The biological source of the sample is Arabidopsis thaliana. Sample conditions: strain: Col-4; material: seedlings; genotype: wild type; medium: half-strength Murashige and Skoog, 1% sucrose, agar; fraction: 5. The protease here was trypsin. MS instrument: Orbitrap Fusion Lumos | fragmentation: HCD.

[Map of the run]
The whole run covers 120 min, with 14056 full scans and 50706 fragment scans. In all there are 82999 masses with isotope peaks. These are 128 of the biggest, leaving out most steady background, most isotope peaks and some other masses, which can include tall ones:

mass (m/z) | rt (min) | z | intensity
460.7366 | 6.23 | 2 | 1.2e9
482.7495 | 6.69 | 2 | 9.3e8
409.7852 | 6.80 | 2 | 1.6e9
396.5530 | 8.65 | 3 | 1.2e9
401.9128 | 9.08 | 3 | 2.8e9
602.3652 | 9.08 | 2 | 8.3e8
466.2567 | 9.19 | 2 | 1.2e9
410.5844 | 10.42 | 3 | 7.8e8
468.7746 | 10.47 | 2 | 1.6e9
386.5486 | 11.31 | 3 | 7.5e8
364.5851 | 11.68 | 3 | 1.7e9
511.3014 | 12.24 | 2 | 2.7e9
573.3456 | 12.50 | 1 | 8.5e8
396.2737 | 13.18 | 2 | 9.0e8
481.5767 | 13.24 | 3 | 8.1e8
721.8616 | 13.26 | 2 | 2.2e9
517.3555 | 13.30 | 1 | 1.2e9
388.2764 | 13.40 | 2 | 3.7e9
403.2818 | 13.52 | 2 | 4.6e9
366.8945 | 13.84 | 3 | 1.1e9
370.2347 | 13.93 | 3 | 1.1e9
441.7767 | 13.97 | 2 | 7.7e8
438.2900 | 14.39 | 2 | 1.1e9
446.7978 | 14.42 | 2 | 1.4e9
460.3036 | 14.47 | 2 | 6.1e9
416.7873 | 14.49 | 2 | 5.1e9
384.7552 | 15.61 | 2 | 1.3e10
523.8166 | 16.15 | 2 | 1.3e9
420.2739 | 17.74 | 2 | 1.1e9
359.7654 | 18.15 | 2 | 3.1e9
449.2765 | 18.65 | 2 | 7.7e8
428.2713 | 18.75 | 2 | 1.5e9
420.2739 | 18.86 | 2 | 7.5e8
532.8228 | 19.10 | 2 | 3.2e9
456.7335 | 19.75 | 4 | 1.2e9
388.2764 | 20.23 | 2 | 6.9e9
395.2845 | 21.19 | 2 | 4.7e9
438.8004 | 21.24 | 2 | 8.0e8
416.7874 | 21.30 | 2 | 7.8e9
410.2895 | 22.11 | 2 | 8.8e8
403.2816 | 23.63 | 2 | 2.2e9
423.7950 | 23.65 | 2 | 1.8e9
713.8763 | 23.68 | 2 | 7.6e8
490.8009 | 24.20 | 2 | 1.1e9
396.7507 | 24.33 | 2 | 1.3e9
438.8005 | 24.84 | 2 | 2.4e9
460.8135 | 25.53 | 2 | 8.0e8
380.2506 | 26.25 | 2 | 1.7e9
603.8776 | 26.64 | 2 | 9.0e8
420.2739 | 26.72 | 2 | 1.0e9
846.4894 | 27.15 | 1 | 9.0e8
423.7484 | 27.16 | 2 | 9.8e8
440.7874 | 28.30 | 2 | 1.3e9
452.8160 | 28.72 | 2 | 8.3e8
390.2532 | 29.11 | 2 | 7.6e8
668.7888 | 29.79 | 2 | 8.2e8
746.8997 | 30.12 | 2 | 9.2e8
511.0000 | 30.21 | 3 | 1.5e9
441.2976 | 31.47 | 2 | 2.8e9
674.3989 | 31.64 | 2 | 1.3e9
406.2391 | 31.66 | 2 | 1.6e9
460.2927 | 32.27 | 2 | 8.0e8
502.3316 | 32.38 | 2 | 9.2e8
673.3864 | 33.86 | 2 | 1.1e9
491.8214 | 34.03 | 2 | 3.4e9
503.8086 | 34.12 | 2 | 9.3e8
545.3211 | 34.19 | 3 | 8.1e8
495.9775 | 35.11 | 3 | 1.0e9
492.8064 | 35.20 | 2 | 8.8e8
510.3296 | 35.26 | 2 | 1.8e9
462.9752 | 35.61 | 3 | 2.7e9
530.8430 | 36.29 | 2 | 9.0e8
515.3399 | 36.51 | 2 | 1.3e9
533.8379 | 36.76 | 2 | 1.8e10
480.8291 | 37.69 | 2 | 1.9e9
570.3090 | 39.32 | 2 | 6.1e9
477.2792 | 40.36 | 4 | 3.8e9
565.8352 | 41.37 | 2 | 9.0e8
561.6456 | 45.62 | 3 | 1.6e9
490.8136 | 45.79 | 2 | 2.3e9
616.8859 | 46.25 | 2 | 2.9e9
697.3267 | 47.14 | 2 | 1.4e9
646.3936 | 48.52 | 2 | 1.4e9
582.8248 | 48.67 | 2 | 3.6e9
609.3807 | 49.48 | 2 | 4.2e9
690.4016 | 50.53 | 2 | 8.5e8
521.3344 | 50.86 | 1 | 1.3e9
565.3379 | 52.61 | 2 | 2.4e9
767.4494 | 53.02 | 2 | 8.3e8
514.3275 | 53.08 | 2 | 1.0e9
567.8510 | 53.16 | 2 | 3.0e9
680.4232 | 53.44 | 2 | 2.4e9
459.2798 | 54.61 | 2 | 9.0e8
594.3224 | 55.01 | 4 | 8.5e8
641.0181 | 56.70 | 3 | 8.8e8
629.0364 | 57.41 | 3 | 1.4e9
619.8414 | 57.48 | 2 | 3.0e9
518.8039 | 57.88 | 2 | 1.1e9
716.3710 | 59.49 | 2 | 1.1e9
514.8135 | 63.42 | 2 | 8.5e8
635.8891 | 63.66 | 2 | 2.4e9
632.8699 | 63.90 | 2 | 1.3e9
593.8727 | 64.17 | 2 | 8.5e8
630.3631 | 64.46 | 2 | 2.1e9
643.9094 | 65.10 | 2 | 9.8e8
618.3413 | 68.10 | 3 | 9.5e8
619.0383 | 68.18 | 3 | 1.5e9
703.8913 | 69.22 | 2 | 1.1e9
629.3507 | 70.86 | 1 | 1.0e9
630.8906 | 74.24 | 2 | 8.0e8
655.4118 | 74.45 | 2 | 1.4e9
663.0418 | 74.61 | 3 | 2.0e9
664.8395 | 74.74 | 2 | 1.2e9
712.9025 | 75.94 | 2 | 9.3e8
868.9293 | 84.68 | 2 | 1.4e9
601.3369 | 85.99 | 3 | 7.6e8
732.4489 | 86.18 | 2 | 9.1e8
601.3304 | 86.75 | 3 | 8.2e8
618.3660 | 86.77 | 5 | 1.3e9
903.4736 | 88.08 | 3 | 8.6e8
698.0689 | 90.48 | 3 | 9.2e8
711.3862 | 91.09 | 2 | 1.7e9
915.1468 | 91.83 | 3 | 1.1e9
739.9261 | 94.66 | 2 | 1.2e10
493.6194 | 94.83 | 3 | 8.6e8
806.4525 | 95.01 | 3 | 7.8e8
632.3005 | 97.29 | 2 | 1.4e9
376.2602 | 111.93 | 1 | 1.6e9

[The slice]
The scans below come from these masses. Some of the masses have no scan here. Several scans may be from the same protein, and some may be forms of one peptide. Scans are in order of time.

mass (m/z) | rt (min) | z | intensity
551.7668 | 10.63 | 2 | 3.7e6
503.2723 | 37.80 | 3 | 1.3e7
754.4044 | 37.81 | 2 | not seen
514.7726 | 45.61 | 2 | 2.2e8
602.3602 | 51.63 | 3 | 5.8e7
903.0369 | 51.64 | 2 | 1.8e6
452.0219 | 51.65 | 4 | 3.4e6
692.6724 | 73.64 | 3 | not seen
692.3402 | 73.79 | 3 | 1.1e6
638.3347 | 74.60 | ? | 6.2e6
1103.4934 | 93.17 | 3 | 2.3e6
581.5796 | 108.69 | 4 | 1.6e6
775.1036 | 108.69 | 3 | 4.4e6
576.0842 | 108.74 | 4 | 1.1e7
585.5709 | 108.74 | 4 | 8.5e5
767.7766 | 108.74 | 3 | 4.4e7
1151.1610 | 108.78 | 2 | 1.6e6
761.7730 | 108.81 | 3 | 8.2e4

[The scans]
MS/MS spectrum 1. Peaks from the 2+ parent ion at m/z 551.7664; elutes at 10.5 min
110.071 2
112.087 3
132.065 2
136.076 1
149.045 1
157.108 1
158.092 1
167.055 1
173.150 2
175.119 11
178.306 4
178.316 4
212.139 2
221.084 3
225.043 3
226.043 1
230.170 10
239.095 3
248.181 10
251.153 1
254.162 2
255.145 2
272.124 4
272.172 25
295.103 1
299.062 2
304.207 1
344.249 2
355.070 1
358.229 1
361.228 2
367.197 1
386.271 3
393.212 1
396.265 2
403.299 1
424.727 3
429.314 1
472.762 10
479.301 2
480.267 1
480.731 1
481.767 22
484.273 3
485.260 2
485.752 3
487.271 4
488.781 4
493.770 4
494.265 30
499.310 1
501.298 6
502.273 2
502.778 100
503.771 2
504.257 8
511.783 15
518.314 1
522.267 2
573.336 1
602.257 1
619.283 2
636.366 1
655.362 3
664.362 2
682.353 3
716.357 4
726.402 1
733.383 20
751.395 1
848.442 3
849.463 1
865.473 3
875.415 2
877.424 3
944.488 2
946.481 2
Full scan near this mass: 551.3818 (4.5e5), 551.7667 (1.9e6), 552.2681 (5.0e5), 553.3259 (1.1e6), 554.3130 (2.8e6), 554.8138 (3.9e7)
Labelled peaks: nothing assigned
First choice: unassigned

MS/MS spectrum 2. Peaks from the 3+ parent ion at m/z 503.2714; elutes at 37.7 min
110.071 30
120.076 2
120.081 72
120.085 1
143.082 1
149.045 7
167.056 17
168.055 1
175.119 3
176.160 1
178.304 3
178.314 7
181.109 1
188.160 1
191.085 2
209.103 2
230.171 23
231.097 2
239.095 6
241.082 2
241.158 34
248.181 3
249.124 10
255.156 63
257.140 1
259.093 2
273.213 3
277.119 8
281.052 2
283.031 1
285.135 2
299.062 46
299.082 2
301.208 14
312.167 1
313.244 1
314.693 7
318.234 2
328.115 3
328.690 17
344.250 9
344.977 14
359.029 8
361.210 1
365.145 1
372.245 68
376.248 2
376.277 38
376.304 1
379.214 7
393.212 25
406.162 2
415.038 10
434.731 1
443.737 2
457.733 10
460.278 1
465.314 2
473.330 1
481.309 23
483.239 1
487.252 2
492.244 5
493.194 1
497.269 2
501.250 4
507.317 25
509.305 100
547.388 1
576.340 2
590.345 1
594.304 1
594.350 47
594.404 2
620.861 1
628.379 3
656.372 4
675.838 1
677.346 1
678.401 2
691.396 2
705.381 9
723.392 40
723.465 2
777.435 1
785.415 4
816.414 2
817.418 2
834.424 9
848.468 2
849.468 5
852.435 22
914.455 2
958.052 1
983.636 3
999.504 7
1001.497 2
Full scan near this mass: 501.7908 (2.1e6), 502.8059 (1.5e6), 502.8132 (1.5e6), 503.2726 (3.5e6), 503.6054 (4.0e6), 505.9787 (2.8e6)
Labelled peaks:
m/z 110.071: imm. H
m/z 120.081: imm. F
m/z 181.109: AH-CO internal
m/z 209.103: AH internal
m/z 230.171: intact tag
m/z 231.097: EE-CO internal
m/z 241.082: EE-H2O internal
m/z 249.124: FE-CO internal
m/z 255.156: b3^2+
m/z 257.140: HF-CO internal
m/z 259.093: EE internal
m/z 273.213: a1
m/z 277.119: FE internal
m/z 285.135: HF internal
m/z 301.208: b1
m/z 328.690: b4^2+
m/z 344.250: a2
m/z 372.245: b2
m/z 376.277: y1
m/z 393.212: b5^2+
m/z 406.162: FEE internal
m/z 457.733: b6^2+
m/z 481.309: a3
m/z 492.244: b7-H2O^2+
m/z 493.194: FEES internal
m/z 497.269: p-H2O^3+
m/z 501.250: b7^2+
m/z 507.317: y2
m/z 509.305: b3
m/z 576.340: y3-H2O
m/z 594.350: y3
m/z 628.379: a4
m/z 656.372: b4
m/z 705.381: y4-H2O
m/z 723.392: y4
m/z 785.415: b5
m/z 834.424: y5-H2O
m/z 852.435: y5
m/z 914.455: b6
m/z 999.504: y6
m/z 1001.497: b7
First choice: (+229.16)-AAHFEESMK(+229.16) (almost certain, 99%)

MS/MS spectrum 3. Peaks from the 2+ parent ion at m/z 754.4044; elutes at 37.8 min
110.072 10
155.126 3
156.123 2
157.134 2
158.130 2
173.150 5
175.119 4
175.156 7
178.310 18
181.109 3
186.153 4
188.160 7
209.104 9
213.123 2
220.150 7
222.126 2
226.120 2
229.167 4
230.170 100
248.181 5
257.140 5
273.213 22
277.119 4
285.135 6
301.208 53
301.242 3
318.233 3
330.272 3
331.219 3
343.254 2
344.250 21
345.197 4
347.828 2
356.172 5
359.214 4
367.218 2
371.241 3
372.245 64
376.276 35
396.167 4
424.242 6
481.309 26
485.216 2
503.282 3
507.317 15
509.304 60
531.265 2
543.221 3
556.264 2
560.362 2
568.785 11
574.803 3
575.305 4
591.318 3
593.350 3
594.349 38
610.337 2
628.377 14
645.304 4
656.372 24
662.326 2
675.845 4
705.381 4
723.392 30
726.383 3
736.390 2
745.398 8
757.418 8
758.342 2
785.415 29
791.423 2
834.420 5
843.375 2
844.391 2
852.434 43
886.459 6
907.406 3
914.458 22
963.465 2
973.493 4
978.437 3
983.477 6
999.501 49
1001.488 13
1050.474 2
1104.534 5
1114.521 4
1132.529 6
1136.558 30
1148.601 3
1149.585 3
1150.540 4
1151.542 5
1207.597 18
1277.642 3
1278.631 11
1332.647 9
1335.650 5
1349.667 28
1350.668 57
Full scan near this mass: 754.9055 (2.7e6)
The same neutral mass as scan 2, at another charge and at about the same time. Recurring here: that scan's b6, b7, y1, y2, y3, y4, y5 and y6.
Labelled peaks:
m/z 110.072: imm. H
m/z 181.109: AH-CO internal
m/z 209.104: AH internal
m/z 230.170: intact tag
m/z 257.140: HF-CO internal
m/z 273.213: a1
m/z 277.119: FE internal
m/z 285.135: HF internal
m/z 301.208: b1
m/z 344.250: a2
m/z 356.172: AHF internal
m/z 372.245: b2
m/z 376.276: y1
m/z 481.309: a3
m/z 485.216: AHFE internal
m/z 507.317: y2
m/z 509.304: b3
m/z 543.221: HFEE internal
m/z 568.785: y7^2+
m/z 594.349: y3
m/z 628.377: a4
m/z 656.372: b4
m/z 705.381: y4-H2O
m/z 723.392: y4
m/z 745.398: p-H2O^2+
m/z 757.418: a5
m/z 785.415: b5
m/z 834.420: y5-H2O
m/z 852.434: y5
m/z 886.459: a6
m/z 914.458: b6
m/z 973.493: a7
m/z 983.477: b7-H2O
m/z 999.501: y6
m/z 1001.488: b7
m/z 1104.534: a8
m/z 1114.521: b8-H2O
m/z 1132.529: b8
m/z 1136.558: y7
m/z 1207.597: y8
First choice: (+229.16)-AAHFEESMK(+229.16) (almost certain, 99%)

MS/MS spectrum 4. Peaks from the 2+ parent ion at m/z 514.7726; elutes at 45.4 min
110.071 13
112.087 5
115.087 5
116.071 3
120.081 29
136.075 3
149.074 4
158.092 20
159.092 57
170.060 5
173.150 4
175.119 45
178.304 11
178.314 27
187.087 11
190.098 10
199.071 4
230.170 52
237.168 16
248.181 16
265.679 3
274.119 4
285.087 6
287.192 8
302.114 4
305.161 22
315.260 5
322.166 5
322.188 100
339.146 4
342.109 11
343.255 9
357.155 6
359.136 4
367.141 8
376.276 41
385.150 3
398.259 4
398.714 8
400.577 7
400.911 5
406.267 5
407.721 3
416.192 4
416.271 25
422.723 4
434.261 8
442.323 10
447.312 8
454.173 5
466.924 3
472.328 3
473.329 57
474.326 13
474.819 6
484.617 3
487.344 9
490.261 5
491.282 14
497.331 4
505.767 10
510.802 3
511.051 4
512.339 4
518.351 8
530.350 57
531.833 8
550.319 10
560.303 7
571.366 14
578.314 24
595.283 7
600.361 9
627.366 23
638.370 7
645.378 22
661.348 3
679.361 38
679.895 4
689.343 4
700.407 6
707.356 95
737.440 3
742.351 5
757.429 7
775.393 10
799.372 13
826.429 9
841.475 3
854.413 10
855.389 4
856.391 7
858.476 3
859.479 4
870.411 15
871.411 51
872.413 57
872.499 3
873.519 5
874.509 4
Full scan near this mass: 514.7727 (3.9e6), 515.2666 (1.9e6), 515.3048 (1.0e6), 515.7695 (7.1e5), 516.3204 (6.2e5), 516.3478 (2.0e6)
Labelled peaks:
m/z 112.087: imm. R-NH3
m/z 120.081: imm. F
m/z 158.092: y1-NH3
m/z 175.119: y1
m/z 230.170: intact tag
m/z 287.192: b1
m/z 305.161: y2-NH3
m/z 322.188: y2
m/z 406.267: a2
m/z 434.261: b2
m/z 491.282: b3
m/z 505.767: p-H2O^2+
m/z 550.319: a4
m/z 560.303: b4-H2O
m/z 578.314: b4
m/z 595.283: y5
m/z 679.361: a5
m/z 689.343: b5-H2O
m/z 707.356: b5
m/z 742.351: y6
First choice: (+229.16)-GFGSEFR (almost certain, 99%)

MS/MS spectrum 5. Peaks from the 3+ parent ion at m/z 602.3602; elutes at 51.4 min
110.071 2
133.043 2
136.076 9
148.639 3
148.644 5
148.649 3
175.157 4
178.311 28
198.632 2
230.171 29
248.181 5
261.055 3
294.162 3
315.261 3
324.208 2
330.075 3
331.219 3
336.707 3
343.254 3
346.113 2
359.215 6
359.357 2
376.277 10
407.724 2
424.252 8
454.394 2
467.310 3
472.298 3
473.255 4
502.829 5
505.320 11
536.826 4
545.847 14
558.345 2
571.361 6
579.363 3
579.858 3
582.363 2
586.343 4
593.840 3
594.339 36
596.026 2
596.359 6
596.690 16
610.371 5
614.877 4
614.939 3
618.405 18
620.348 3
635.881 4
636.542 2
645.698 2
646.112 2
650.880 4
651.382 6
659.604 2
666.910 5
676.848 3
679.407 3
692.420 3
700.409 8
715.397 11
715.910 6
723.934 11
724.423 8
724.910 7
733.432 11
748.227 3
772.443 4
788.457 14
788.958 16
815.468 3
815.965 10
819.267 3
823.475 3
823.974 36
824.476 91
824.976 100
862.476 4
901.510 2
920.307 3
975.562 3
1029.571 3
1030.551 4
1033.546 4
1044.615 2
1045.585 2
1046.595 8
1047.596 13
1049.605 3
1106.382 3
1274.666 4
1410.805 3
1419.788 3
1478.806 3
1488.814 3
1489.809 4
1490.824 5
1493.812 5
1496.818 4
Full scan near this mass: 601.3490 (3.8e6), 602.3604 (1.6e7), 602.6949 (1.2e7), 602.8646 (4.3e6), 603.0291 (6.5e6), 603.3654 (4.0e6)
Labelled peaks:
m/z 230.171: intact tag
m/z 331.219: a1
m/z 359.215: b1
m/z 376.277: y1
m/z 473.255: b2
m/z 505.320: y2
m/z 536.826: b5^2+
m/z 545.847: y5^2+
m/z 558.345: a3
m/z 586.343: b3
m/z 594.339: b6^2+
m/z 596.359: p-H2O^3+
m/z 596.690: p-NH3^3+
m/z 610.371: y6^2+
m/z 618.405: y3
m/z 650.880: b7^2+
m/z 651.382: b7^2+ iso1
m/z 666.910: y7^2+
m/z 715.397: b8^2+
m/z 723.934: y8^2+
m/z 733.432: y4
First choice: (+229.16)-ENIEK(+229.16)DIEK(+229.16) (almost certain, 99%)

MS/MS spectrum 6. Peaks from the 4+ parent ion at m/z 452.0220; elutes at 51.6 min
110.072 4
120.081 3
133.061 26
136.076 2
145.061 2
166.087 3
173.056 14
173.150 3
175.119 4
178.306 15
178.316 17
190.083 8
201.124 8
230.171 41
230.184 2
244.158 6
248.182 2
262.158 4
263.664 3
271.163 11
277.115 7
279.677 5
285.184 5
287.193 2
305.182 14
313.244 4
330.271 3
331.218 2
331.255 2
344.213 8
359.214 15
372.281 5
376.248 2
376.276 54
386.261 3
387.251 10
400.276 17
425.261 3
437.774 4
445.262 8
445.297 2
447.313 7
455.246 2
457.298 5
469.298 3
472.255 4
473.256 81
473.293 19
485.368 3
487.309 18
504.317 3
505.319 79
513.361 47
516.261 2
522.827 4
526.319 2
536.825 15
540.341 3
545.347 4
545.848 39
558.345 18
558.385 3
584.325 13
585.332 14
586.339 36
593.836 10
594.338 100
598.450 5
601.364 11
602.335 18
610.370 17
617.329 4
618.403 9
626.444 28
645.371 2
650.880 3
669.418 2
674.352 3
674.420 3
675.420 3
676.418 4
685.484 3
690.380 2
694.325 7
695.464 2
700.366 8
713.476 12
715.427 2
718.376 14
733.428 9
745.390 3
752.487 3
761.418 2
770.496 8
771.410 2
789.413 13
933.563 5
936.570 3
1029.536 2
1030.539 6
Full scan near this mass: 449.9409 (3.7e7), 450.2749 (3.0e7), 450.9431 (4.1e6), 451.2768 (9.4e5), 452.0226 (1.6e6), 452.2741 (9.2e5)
The same neutral mass as scan 5, in a different charge state and at about the same time. The peaks in common include that scan's b6^2+, b7^2+, y1, y2, y3, y4, y5^2+ and y6^2+.
Labelled peaks:
m/z 230.171: intact tag
m/z 244.158: y2-H2O^2+
m/z 331.218: a1
m/z 359.214: b1
m/z 376.276: y1
m/z 445.262: a2
m/z 445.297: K(+229.16)D-CO internal
m/z 455.246: b2-H2O
m/z 473.256: b2
m/z 473.293: K(+229.16)D internal
m/z 487.309: y2-H2O
m/z 505.319: y2
m/z 536.825: b5^2+
m/z 545.848: y5^2+
m/z 558.345: a3
m/z 584.325: EK(+229.16)D-H2O internal
m/z 585.332: b6-H2O^2+
m/z 586.339: b3
m/z 594.338: b6^2+
m/z 602.335: EK(+229.16)D internal
m/z 610.370: y6^2+
m/z 618.403: y3
m/z 650.880: b7^2+
m/z 715.427: y4-H2O
m/z 733.428: y4
First choice: (+229.16)-ENIEK(+229.16)DIEK(+229.16) (almost certain, 99%)

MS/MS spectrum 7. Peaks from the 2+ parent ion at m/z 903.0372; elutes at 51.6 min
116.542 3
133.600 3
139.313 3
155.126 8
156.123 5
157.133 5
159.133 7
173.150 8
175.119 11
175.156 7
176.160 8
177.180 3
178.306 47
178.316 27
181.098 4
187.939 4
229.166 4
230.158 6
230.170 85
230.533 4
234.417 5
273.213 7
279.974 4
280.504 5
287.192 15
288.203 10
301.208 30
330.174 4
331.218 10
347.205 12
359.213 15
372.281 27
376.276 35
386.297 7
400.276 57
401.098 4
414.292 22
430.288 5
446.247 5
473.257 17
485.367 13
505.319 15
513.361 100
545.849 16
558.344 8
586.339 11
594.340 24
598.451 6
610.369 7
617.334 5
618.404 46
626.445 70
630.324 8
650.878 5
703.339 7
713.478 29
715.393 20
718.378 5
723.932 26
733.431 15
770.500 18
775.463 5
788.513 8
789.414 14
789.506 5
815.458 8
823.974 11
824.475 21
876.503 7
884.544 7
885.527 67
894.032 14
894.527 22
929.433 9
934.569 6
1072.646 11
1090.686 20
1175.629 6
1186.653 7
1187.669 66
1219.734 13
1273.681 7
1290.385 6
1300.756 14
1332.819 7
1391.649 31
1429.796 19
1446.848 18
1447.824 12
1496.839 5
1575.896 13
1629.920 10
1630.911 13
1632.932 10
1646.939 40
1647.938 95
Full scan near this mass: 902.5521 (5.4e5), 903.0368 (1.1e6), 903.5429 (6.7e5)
The same neutral mass as scan 6, in a different charge state and at about the same time. Shared peaks include that scan's b6^2+, b7^2+, y1, y2, y3, y4, y5^2+ and y6^2+.
Labelled peaks:
m/z 230.170: intact tag
m/z 331.218: a1
m/z 359.213: b1
m/z 376.276: y1
m/z 473.257: b2
m/z 505.319: y2
m/z 545.849: y5^2+
m/z 558.344: a3
m/z 586.339: b3
m/z 594.340: b6^2+
m/z 610.369: y6^2+
m/z 618.404: y3
m/z 650.878: b7^2+
m/z 723.932: y8^2+
m/z 733.431: y4
m/z 894.032: p-H2O^2+
m/z 894.527: p-NH3^2+
m/z 1072.646: b5
m/z 1090.686: y5
m/z 1187.669: b6
m/z 1219.734: y6
m/z 1300.756: b7
m/z 1332.819: y7
m/z 1429.796: b8
m/z 1446.848: y8
First choice: (+229.16)-ENIEK(+229.16)DIEK(+229.16) (almost certain, 99%)

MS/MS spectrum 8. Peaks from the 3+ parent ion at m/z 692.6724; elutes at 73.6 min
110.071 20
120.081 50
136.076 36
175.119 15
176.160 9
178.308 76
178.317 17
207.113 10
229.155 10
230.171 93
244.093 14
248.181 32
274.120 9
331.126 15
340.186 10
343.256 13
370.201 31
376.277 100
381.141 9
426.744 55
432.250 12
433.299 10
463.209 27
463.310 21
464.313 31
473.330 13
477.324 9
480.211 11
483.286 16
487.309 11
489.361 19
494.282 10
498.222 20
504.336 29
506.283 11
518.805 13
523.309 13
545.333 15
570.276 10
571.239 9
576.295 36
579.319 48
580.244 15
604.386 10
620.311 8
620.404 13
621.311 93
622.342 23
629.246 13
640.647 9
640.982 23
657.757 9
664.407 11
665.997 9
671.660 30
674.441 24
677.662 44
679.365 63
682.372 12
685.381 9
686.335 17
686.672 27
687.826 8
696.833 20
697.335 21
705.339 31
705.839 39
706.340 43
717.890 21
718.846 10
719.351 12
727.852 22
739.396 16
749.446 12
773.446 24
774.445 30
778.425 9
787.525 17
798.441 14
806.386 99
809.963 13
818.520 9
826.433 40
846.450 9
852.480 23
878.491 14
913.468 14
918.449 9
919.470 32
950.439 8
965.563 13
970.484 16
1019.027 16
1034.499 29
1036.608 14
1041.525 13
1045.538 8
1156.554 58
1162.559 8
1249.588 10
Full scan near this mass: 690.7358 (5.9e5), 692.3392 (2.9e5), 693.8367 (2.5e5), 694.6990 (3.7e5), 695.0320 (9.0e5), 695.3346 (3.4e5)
Labelled peaks:
m/z 120.081: imm. F
m/z 136.076: imm. Y
m/z 175.119: y1
m/z 230.171: intact tag
m/z 244.093: GAD internal
m/z 331.126: SGAD internal
m/z 463.209: y3
m/z 494.282: b2
m/z 576.295: y4
m/z 622.342: b3
m/z 679.365: b4
m/z 686.335: p-H2O^3+
m/z 686.672: p-NH3^3+
m/z 705.339: y5
m/z 706.340: y5 iso1
m/z 798.441: a5
m/z 806.386: y6
m/z 826.433: b5
m/z 913.468: b6
m/z 919.470: y7
m/z 970.484: b7
m/z 1034.499: y8
m/z 1041.525: b8
m/z 1156.554: b9
m/z 1162.559: y10
m/z 1249.588: y11
First choice: (+229.16)-YTQGFSGADITEIC(+57.02)QR via the M+1 peak (highly likely, 90%)

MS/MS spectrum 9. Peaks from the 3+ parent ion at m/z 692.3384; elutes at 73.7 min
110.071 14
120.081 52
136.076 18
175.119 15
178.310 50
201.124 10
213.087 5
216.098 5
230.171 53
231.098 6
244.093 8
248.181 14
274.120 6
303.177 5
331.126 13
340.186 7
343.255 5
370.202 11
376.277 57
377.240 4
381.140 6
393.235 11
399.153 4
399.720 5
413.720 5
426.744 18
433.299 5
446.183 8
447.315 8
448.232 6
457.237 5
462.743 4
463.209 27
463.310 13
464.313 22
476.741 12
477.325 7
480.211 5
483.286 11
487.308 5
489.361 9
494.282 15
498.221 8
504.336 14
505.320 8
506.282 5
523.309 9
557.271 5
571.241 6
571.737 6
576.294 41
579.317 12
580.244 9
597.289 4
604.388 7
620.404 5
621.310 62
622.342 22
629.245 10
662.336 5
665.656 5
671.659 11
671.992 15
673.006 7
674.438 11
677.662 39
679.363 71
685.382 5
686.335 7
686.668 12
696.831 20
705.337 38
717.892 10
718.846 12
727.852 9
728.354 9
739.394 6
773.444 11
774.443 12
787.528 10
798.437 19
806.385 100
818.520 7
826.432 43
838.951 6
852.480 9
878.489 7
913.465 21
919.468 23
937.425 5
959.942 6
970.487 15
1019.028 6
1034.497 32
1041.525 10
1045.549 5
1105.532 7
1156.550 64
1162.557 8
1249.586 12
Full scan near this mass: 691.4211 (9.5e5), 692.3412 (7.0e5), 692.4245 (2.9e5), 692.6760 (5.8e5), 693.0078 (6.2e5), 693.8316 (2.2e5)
Labelled peaks:
m/z 120.081: imm. F
m/z 136.076: imm. Y
m/z 175.119: y1
m/z 213.087: TE-H2O internal
m/z 216.098: SGA internal
m/z 230.171: intact tag
m/z 231.098: TE internal
m/z 244.093: GAD internal
m/z 274.120: IC(+57.02) internal
m/z 303.177: y2
m/z 331.126: SGAD internal
m/z 393.235: b1
m/z 446.183: y3-NH3
m/z 463.209: y3
m/z 494.282: b2
m/z 576.294: y4
m/z 622.342: b3
m/z 662.336: b4-NH3
m/z 679.363: b4
m/z 686.335: p-H2O^3+
m/z 686.668: p-NH3^3+
m/z 705.337: y5
m/z 798.437: a5
m/z 806.385: y6
m/z 826.432: b5
m/z 913.465: b6
m/z 919.468: y7
m/z 970.487: b7
m/z 1034.497: y8
m/z 1041.525: b8
m/z 1105.532: y9
m/z 1156.550: b9
m/z 1162.557: y10
m/z 1249.586: y11
First choice: (+229.16)-YTQGFSGADITEIC(+57.02)QR (almost certain, 99%)

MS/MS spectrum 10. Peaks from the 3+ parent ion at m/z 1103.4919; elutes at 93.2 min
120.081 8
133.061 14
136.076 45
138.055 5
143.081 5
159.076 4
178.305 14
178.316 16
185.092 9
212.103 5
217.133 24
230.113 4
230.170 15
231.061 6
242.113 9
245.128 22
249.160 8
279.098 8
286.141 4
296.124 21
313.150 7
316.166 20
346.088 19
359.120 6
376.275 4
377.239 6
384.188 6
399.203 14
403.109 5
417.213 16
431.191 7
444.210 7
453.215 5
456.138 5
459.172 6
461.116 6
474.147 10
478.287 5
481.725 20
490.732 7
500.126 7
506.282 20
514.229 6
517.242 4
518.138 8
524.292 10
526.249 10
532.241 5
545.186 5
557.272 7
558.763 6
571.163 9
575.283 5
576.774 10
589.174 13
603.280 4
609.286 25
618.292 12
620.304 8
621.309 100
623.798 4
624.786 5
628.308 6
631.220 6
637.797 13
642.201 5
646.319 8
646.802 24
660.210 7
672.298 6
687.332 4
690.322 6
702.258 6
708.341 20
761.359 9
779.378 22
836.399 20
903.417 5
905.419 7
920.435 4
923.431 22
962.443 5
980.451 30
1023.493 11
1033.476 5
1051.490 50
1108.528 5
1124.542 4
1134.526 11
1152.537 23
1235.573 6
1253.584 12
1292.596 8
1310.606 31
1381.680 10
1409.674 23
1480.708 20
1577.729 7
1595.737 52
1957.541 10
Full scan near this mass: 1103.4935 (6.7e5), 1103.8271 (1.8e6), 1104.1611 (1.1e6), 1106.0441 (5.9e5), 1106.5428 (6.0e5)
Labelled peaks:
m/z 120.081: imm. F
m/z 133.061: y1
m/z 136.076: imm. Y
m/z 143.081: AA internal
m/z 159.076: SA internal
m/z 212.103: GAT-H2O internal
m/z 217.133: PF-CO internal
m/z 230.113: GAT internal
m/z 230.170: intact tag
m/z 231.061: DD internal
m/z 245.128: PF internal
m/z 279.098: y2-NH3
m/z 286.141: VAD internal
m/z 296.124: y2
m/z 316.166: PFA internal
m/z 346.088: DDD internal
m/z 359.120: AGDD internal
m/z 377.239: b1
m/z 403.109: GDDD internal
m/z 417.213: PFAT internal
m/z 431.191: ADPF internal
m/z 459.172: DDDL internal
m/z 461.116: DDDD internal
m/z 478.287: a2
m/z 506.282: b2
m/z 575.283: PFATSA internal
m/z 621.309: b3
m/z 708.341: b4
m/z 779.378: b5
m/z 836.399: b6
m/z 905.419: b7-H2O
m/z 923.431: b7
m/z 962.443: b8-H2O
m/z 980.451: b8
m/z 1023.493: a9
m/z 1033.476: b9-H2O
m/z 1051.490: b9
m/z 1124.542: a10
m/z 1134.526: b10-H2O
m/z 1152.537: b10
m/z 1235.573: b11-H2O
m/z 1253.584: b11
m/z 1292.596: b12-H2O
m/z 1310.606: b12
m/z 1381.680: a13
m/z 1409.674: b13
m/z 1480.708: b14
m/z 1577.729: b15-H2O
m/z 1595.737: b15
First choice: (+229.16)-FEN(+0.98)SAGSGATTGVADPFATSAAAAGDDDDLYN (almost certain, 99%)

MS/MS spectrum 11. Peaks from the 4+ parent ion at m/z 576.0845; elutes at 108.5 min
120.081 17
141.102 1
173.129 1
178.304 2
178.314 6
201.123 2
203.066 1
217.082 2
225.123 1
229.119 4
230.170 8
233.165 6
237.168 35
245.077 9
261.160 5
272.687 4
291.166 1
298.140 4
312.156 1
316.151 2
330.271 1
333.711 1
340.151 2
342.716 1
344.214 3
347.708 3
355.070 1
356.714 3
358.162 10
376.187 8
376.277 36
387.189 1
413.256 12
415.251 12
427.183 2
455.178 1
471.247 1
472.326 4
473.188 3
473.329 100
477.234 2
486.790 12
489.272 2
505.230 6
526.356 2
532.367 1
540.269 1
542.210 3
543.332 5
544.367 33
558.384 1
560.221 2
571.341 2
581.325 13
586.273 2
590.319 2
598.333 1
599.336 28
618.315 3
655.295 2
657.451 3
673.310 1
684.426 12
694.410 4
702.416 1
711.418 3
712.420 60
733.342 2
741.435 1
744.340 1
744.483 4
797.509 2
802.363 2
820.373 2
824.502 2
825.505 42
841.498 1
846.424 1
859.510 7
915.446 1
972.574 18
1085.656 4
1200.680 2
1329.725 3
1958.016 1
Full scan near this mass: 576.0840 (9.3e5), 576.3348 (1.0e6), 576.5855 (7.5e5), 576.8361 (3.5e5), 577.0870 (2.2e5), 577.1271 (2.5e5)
Labelled peaks:
m/z 120.081: imm. F
m/z 173.129: SI-CO internal
m/z 201.123: SI internal
m/z 203.066: DS internal
m/z 217.082: DE-CO internal
m/z 229.119: ID internal
m/z 230.170: intact tag
m/z 233.165: IF-CO internal
m/z 237.168: y2^2+
m/z 245.077: DE internal
m/z 261.160: IF internal
m/z 272.687: y3^2+
m/z 298.140: IDS-H2O internal
m/z 316.151: IDS internal
m/z 340.151: IDE-H2O internal
m/z 344.214: b1
m/z 358.162: IDE internal
m/z 376.187: FID internal
m/z 376.277: y1
m/z 387.189: DSIA internal
m/z 415.251: b2
m/z 471.247: IDEI internal
m/z 473.188: DEID internal
m/z 473.329: y2
m/z 489.272: IFID internal
m/z 505.230: FIDE internal
m/z 526.356: y3-H2O
m/z 544.367: y3
m/z 571.341: a4
m/z 581.325: b4-H2O
m/z 599.336: b4
m/z 657.451: y4
m/z 684.426: a5
m/z 694.410: b5-H2O
m/z 712.420: b5
m/z 744.483: y5
m/z 797.509: a6
m/z 825.505: b6
m/z 841.498: y6-H2O
m/z 859.510: y6
m/z 972.574: b7
m/z 1085.656: b8
m/z 1200.680: b9
m/z 1329.725: b10
First choice: (+229.16)-NAPSIIFIDEIDSIAPK(+229.16) (almost certain, 99%)

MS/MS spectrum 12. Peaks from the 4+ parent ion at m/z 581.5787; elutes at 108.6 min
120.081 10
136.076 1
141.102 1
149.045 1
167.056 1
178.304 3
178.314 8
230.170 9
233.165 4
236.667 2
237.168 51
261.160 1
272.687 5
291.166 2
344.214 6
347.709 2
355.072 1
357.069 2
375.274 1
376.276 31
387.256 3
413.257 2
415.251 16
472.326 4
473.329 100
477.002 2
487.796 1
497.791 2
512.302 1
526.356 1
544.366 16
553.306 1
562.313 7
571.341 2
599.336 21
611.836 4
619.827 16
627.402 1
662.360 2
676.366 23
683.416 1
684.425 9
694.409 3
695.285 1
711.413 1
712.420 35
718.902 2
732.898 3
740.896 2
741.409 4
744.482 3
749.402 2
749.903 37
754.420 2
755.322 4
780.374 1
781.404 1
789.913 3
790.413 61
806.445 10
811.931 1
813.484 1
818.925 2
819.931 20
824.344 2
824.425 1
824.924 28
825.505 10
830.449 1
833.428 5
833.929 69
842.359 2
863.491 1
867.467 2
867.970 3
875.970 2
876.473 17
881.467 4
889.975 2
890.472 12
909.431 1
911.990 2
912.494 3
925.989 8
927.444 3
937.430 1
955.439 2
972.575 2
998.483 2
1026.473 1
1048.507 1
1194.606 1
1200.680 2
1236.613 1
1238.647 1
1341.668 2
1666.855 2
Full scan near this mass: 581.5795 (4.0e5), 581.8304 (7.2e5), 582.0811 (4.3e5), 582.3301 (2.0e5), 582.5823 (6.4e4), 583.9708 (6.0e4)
Relative to scan 11, this peptide measures about 21.98 Da heavier. The peaks in common include scan 11's b7, b9, y1, y2, y2^2+, y3, y3^2+ and y5.
Labelled peaks:
m/z 120.081: imm. F
m/z 230.170: intact tag
m/z 233.165: IF-CO internal
m/z 237.168: y2^2+
m/z 261.160: IF internal
m/z 272.687: y3^2+
m/z 344.214: b1
m/z 376.276: y1
m/z 387.256: a2
m/z 415.251: b2
m/z 473.329: y2
m/z 512.302: b3
m/z 526.356: y3-H2O
m/z 544.366: y3
m/z 553.306: y8-H2O^2+
m/z 562.313: y8^2+
m/z 571.341: a4
m/z 599.336: b4
m/z 619.827: y9^2+
m/z 676.366: y10^2+
m/z 684.425: a5
m/z 694.409: b5-H2O
m/z 712.420: b5
m/z 740.896: y11-H2O^2+
m/z 744.482: y5
m/z 749.903: y11^2+
m/z 806.445: y12^2+
m/z 825.505: b6
m/z 972.575: b7
m/z 1200.680: b9
m/z 1238.647: y9
m/z 1666.855: b13
First choice: (+229.16)-NAPSIIFIDEIDSIAPK(+229.16) + a sodium ion in place of a proton (+21.982 Da) (site open) (highly likely, 90%)

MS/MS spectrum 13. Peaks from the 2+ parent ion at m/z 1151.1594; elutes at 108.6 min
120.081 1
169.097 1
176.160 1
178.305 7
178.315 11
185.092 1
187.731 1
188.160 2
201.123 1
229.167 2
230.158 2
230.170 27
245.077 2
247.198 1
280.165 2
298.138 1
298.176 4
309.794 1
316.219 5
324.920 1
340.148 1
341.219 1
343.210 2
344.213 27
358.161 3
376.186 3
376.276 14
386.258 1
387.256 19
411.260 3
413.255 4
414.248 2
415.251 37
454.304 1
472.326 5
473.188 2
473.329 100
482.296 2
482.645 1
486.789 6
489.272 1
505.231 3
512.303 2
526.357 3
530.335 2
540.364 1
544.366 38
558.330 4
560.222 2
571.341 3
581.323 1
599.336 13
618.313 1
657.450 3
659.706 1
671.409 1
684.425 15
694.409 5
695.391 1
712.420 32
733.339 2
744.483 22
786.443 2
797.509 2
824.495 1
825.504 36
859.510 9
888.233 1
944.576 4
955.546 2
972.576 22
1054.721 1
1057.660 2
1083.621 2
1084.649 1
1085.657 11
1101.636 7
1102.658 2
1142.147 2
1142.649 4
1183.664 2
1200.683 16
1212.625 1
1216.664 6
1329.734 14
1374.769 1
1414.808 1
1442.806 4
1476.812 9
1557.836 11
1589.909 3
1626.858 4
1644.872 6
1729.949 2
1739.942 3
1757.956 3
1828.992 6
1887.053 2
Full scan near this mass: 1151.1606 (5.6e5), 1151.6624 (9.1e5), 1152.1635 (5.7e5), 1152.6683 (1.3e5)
Same neutral mass as scan 11, in a different charge state and at about the same time. Shared peaks include that scan's b9, b10, y1, y2, y3, y4, y5 and y6.
Labelled peaks:
m/z 120.081: imm. F
m/z 169.097: AP internal
m/z 185.092: PS internal
m/z 201.123: SI internal
m/z 230.170: intact tag
m/z 245.077: DE internal
m/z 280.165: PSI-H2O internal
m/z 298.176: PSI internal
m/z 316.219: a1
m/z 344.213: b1
m/z 358.161: IDE internal
m/z 376.186: FID internal
m/z 376.276: y1
m/z 387.256: a2
m/z 411.260: PSII internal
m/z 415.251: b2
m/z 473.188: DEID internal
m/z 473.329: y2
m/z 489.272: IFID internal
m/z 505.231: FIDE internal
m/z 512.303: b3
m/z 526.357: y3-H2O
m/z 544.366: y3
m/z 558.330: PSIIF internal
m/z 571.341: a4
m/z 581.323: b4-H2O
m/z 599.336: b4
m/z 657.450: y4
m/z 671.409: PSIIFI internal
m/z 684.425: a5
m/z 694.409: b5-H2O
m/z 695.391: b5-NH3
m/z 712.420: b5
m/z 744.483: y5
m/z 786.443: y12-H2O^2+
m/z 797.509: a6
m/z 825.504: b6
m/z 859.510: y6
m/z 944.576: a7
m/z 955.546: b7-NH3
m/z 972.576: b7
m/z 1057.660: a8
m/z 1083.621: y8-H2O
m/z 1085.657: b8
m/z 1101.636: y8
m/z 1142.147: p-H2O^2+
m/z 1142.649: p-NH3^2+
m/z 1183.664: b9-NH3
m/z 1200.683: b9
m/z 1216.664: y9
m/z 1329.734: b10
m/z 1414.808: a11
m/z 1442.806: b11
m/z 1476.812: y11
m/z 1557.836: b12
m/z 1589.909: y12
m/z 1626.858: b13-H2O
m/z 1644.872: b13
m/z 1729.949: a14
m/z 1739.942: b14-H2O
m/z 1757.956: b14
m/z 1828.992: b15
First choice: (+229.16)-NAPSIIFIDEIDSIAPK(+229.16) (almost certain, 99%)

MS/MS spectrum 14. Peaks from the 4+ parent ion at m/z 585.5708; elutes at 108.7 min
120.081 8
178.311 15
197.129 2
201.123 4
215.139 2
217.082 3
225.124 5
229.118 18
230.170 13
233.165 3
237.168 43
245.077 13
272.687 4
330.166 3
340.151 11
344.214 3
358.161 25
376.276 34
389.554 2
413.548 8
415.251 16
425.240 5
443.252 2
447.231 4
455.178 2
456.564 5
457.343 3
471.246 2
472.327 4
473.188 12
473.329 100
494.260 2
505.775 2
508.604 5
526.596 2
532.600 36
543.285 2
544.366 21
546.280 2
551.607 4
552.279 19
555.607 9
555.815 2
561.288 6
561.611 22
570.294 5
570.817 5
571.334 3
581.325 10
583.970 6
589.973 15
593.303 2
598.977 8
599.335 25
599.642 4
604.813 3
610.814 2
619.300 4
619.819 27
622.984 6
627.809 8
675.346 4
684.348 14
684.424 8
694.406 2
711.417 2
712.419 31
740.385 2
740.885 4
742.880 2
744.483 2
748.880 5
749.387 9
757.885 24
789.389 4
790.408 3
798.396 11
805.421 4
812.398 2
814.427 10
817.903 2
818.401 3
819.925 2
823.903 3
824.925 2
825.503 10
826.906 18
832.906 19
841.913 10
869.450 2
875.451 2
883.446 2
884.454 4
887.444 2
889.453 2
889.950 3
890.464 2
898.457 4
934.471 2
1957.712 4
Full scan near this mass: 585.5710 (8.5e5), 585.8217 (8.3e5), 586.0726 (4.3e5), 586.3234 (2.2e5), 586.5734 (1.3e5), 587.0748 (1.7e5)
Labelled peaks: nothing assigned
First choice: unassigned

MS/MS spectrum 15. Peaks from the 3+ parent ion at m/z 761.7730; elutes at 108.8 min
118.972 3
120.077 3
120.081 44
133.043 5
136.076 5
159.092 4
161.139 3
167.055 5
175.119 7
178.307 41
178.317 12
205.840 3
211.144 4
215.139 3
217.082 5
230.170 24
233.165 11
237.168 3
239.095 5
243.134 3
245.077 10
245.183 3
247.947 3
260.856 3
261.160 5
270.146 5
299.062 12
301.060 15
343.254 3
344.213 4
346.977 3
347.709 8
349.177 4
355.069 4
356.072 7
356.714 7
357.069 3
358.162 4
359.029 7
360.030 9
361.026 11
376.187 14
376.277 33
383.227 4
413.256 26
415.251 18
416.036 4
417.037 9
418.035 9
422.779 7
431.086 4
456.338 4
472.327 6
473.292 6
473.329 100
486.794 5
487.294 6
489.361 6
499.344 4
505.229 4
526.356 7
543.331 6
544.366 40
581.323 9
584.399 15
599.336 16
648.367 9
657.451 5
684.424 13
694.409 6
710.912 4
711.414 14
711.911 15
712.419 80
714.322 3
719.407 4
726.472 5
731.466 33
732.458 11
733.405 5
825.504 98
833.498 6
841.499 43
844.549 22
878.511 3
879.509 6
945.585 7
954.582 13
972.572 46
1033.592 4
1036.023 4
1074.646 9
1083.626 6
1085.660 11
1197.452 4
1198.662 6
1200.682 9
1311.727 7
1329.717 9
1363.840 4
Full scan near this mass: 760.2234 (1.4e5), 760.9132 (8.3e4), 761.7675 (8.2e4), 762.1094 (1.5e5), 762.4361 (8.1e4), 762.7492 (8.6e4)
Compared with scan 13, this peptide measures about 18.01 Da lighter. Recurring here: scan 13's b7, b8, b9, b10, y1, y2, y3 and y4. Shifted by that mass: that scan's y5 to 726.472, y6 to 841.499, y8 to 1083.626, y9 to 1198.662.
Labelled peaks:
m/z 120.081: imm. F
m/z 215.139: EI-CO internal
m/z 217.082: DE-CO internal
m/z 230.170: intact tag
m/z 233.165: IF-CO internal
m/z 237.168: y2^2+
m/z 243.134: EI internal
m/z 245.077: DE internal
m/z 261.160: IF internal
m/z 344.213: b1
m/z 358.162: IDE internal
m/z 376.187: FID internal
m/z 376.277: y1
m/z 415.251: b2
m/z 473.329: y2
m/z 505.229: FIDE internal
m/z 526.356: y3-H2O
m/z 544.366: y3
m/z 581.323: b4-H2O
m/z 599.336: b4
m/z 657.451: y4
m/z 684.424: a5
m/z 694.409: b5-H2O
m/z 712.419: b5
m/z 726.472: y5
m/z 825.504: b6
m/z 841.499: y6
m/z 954.582: y7
m/z 972.572: b7
m/z 1083.626: y8
m/z 1085.660: b8
m/z 1198.662: y9
m/z 1200.682: b9
m/z 1311.727: y10
m/z 1329.717: b10
First choice: (+229.16)-NAPSIIFIDEIDS(-18.01)IAPK(+229.16) (more likely than not, 75%) / (+229.16)-NAPSIIFIDEID(-18.01)SIAPK(+229.16) (less likely, 15%)
The site of the modification is ambiguous.

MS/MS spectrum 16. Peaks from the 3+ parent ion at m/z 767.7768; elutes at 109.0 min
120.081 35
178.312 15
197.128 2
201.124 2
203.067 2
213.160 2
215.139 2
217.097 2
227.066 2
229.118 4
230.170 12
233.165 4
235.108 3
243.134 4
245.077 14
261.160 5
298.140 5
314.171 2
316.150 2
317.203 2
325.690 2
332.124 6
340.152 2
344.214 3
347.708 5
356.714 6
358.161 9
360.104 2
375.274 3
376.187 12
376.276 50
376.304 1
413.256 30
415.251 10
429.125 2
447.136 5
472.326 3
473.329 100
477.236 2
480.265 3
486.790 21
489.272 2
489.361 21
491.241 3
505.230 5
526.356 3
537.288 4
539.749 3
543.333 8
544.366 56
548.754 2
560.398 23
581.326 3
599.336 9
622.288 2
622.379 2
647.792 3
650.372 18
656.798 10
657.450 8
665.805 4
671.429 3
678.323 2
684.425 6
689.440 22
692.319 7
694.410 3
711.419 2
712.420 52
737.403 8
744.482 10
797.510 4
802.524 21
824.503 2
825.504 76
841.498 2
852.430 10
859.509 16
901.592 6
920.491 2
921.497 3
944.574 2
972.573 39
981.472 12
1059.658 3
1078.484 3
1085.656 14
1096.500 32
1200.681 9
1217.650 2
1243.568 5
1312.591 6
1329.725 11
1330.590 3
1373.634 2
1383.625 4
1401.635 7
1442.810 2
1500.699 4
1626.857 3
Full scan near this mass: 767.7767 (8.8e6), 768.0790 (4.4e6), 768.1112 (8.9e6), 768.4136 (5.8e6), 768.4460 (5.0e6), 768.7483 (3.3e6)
The same neutral mass as scan 11, in a different charge state and at about the same time. The peaks in common include scan 11's b9, b10, y1, y2, y3, y4, y5 and y6.
Labelled peaks:
m/z 120.081: imm. F
m/z 201.124: SI internal
m/z 203.067: DS internal
m/z 215.139: EI-CO internal
m/z 227.066: DE-H2O internal
m/z 229.118: ID internal
m/z 230.170: intact tag
m/z 233.165: IF-CO internal
m/z 243.134: EI internal
m/z 245.077: DE internal
m/z 261.160: IF internal
m/z 298.140: IDS-H2O internal
m/z 316.150: IDS internal
m/z 340.152: IDE-H2O internal
m/z 344.214: b1
m/z 358.161: IDE internal
m/z 376.187: FID internal
m/z 376.276: y1
m/z 415.251: b2
m/z 473.329: y2
m/z 489.272: IFID internal
m/z 505.230: FIDE internal
m/z 526.356: y3-H2O
m/z 544.366: y3
m/z 581.326: b4-H2O
m/z 599.336: b4
m/z 657.450: y4
m/z 684.425: a5
m/z 694.410: b5-H2O
m/z 712.420: b5
m/z 744.482: y5
m/z 797.510: a6
m/z 825.504: b6
m/z 841.498: y6-H2O
m/z 859.509: y6
m/z 944.574: a7
m/z 972.573: b7
m/z 1085.656: b8
m/z 1200.681: b9
m/z 1329.725: b10
m/z 1442.810: b11
m/z 1626.857: b13-H2O
First choice: (+229.16)-NAPSIIFIDEIDSIAPK(+229.16) (almost certain, 99%)
Probably mixed in: (+229.16)-SYGLSDEDFSAVIEALK(+229.16)/3 at m/z 768.08, with b2 480.265, y2 489.361, b3 537.288, y3 560.398, b4 650.372, y4 689.440, b5 737.403, y5 802.524, b6 852.430, y6 901.592, b7 981.472, y8 1059.658, b8 1096.500, b9 1243.568, b11 1401.635, b12 1500.699

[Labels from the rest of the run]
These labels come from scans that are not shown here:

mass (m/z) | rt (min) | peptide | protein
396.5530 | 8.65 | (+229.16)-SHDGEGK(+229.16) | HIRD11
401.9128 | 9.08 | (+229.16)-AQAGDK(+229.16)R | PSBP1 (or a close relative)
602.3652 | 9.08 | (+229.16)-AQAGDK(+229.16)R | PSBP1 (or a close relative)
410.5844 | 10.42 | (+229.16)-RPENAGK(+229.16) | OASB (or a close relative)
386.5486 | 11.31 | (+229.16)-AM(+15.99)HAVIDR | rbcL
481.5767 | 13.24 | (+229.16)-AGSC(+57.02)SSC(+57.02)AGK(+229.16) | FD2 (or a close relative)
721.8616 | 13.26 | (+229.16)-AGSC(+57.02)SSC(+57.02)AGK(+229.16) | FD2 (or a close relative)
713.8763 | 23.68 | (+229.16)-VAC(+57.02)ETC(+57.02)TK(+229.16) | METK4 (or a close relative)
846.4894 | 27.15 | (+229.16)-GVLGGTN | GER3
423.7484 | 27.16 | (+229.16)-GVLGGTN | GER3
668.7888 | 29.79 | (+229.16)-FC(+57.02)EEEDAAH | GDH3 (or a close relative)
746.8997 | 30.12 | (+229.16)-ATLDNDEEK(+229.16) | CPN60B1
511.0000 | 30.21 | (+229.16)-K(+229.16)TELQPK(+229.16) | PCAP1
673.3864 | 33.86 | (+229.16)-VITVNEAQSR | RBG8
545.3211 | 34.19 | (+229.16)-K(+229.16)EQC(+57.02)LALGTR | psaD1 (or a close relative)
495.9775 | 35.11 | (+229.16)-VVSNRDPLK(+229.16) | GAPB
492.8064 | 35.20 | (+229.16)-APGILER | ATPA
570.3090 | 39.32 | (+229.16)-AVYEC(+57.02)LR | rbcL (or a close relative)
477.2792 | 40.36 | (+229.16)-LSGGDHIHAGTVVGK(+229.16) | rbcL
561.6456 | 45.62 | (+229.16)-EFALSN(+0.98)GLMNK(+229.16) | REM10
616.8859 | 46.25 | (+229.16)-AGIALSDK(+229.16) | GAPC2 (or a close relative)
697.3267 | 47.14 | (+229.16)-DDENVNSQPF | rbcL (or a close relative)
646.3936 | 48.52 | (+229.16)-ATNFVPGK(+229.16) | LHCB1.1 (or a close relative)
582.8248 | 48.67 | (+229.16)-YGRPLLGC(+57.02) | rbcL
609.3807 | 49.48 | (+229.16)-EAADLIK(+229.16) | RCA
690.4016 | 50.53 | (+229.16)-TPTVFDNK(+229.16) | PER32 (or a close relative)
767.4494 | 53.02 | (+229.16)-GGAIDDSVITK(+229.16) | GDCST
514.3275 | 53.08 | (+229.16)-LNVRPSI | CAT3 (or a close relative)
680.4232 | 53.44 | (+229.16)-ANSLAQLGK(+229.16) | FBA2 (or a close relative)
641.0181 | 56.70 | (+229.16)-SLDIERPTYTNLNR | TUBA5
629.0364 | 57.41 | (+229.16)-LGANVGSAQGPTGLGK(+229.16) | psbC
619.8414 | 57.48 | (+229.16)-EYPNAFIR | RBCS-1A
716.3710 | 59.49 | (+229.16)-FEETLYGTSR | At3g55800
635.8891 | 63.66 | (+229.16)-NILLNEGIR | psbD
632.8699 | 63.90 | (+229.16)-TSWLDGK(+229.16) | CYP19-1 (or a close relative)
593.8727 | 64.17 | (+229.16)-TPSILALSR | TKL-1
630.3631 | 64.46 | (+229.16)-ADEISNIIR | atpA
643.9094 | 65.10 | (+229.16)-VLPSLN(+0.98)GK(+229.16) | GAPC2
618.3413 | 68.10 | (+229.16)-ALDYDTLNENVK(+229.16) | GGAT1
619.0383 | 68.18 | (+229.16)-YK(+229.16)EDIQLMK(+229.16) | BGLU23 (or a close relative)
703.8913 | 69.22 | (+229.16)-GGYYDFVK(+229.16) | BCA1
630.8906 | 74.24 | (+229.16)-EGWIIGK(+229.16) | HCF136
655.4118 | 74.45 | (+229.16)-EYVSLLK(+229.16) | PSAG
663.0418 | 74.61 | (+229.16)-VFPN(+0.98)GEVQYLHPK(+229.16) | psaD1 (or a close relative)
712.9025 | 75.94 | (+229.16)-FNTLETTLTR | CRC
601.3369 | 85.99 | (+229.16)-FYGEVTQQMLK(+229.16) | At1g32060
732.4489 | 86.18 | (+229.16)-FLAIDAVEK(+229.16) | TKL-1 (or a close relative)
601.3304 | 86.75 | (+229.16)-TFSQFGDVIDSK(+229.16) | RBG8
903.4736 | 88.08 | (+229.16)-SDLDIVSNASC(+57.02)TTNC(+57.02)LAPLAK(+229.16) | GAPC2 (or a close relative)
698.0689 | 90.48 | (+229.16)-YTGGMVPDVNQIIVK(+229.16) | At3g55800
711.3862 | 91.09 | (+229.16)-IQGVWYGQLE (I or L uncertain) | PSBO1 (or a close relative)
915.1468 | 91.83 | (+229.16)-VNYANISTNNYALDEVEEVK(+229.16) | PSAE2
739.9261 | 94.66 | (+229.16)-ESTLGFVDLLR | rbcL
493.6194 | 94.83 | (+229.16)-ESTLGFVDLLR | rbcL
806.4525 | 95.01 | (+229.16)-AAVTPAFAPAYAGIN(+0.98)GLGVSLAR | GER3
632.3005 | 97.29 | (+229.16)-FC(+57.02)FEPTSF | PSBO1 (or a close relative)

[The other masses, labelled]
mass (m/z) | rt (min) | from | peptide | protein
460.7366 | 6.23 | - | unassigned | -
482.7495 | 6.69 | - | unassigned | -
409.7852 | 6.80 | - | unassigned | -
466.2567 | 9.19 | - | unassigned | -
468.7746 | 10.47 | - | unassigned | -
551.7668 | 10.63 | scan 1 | unassigned | -
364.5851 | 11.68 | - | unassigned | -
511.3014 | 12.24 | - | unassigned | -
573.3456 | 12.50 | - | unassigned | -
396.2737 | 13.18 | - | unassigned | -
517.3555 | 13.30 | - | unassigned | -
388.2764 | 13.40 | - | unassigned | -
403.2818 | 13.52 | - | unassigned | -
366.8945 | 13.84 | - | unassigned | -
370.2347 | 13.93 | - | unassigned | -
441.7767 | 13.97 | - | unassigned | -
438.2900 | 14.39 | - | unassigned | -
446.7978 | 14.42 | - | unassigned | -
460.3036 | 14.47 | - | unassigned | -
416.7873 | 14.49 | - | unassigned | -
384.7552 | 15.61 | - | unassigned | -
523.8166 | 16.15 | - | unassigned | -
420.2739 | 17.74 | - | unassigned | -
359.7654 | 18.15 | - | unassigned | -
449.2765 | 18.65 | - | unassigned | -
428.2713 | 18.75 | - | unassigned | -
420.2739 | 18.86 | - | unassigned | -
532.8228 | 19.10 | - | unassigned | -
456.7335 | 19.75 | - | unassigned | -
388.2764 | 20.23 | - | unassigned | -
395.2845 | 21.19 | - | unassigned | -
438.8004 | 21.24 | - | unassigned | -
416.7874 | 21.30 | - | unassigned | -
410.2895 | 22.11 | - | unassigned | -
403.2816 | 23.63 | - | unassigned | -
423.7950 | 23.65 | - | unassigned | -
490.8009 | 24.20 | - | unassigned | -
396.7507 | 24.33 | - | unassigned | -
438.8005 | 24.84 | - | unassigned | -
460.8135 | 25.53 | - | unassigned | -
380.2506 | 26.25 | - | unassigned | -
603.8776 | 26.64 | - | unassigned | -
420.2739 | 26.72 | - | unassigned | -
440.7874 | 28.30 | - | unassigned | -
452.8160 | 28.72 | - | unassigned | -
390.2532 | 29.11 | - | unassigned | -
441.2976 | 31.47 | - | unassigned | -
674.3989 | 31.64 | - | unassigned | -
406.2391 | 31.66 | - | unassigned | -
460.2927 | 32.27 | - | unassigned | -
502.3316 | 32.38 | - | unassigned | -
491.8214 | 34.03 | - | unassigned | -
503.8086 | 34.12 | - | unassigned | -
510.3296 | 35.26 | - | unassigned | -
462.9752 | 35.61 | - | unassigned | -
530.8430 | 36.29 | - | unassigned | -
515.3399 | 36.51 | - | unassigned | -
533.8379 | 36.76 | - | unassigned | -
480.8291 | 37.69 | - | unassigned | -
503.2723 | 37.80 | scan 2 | (+229.16)-AAHFEESMK(+229.16) | CDC48A (or a close relative)
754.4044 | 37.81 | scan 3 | (+229.16)-AAHFEESMK(+229.16) | CDC48A (or a close relative)
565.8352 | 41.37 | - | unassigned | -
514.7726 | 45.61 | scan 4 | (+229.16)-GFGSEFR | CDC48A (or a close relative)
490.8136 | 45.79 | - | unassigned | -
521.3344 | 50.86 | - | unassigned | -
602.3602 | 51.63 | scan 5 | (+229.16)-ENIEK(+229.16)DIEK(+229.16) | CDC48A (or a close relative)
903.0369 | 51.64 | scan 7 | (+229.16)-ENIEK(+229.16)DIEK(+229.16) | CDC48A (or a close relative)
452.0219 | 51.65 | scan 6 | (+229.16)-ENIEK(+229.16)DIEK(+229.16) | CDC48A (or a close relative)
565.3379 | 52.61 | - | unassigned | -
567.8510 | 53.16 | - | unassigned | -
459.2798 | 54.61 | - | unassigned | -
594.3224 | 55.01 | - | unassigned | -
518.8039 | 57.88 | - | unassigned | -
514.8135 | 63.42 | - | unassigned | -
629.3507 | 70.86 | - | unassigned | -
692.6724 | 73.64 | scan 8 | (+229.16)-YTQGFSGADITEIC(+57.02)QR via the M+1 peak | CDC48A (or a close relative)
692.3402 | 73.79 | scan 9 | (+229.16)-YTQGFSGADITEIC(+57.02)QR | CDC48A (or a close relative)
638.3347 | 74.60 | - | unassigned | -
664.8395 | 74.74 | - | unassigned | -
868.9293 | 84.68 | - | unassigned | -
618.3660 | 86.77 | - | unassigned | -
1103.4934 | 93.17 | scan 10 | (+229.16)-FEN(+0.98)SAGSGATTGVADPFATSAAAAGDDDDLYN | CDC48A
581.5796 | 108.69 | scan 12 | (+229.16)-NAPSIIFIDEIDSIAPK(+229.16) plus a sodium ion in place of a proton (+21.982 Da), site not determined | CDC48A (or a close relative)
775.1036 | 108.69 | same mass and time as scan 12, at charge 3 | (+229.16)-NAPSIIFIDEIDSIAPK(+229.16) and a sodium ion in place of a proton (+21.982 Da), position not fixed by the fragments | CDC48A (or a close relative)
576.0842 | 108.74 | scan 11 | (+229.16)-NAPSIIFIDEIDSIAPK(+229.16) | CDC48A (or a close relative)
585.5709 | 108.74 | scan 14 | unassigned | -
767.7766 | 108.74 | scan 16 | (+229.16)-NAPSIIFIDEIDSIAPK(+229.16) | CDC48A (or a close relative)
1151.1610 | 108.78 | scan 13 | (+229.16)-NAPSIIFIDEIDSIAPK(+229.16) | CDC48A (or a close relative)
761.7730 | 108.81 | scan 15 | (+229.16)-NAPSIIFIDEIDS(-18.01)IAPK(+229.16) (site uncertain) | CDC48A (or a close relative)
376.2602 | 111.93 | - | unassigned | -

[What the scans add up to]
- Scans 2, 3, 4, 5, 6, 7, 8, 9, 10, 11, 12, 13, 15 and 16: 6 peptides of Cell division control protein 48 homolog A (CDC48A, P54609). These scans cover residues 299-315, 682-697, 705-713, 737-745 and 771-809 of its 809 residues. 5 of the peptides could also come from a close relative.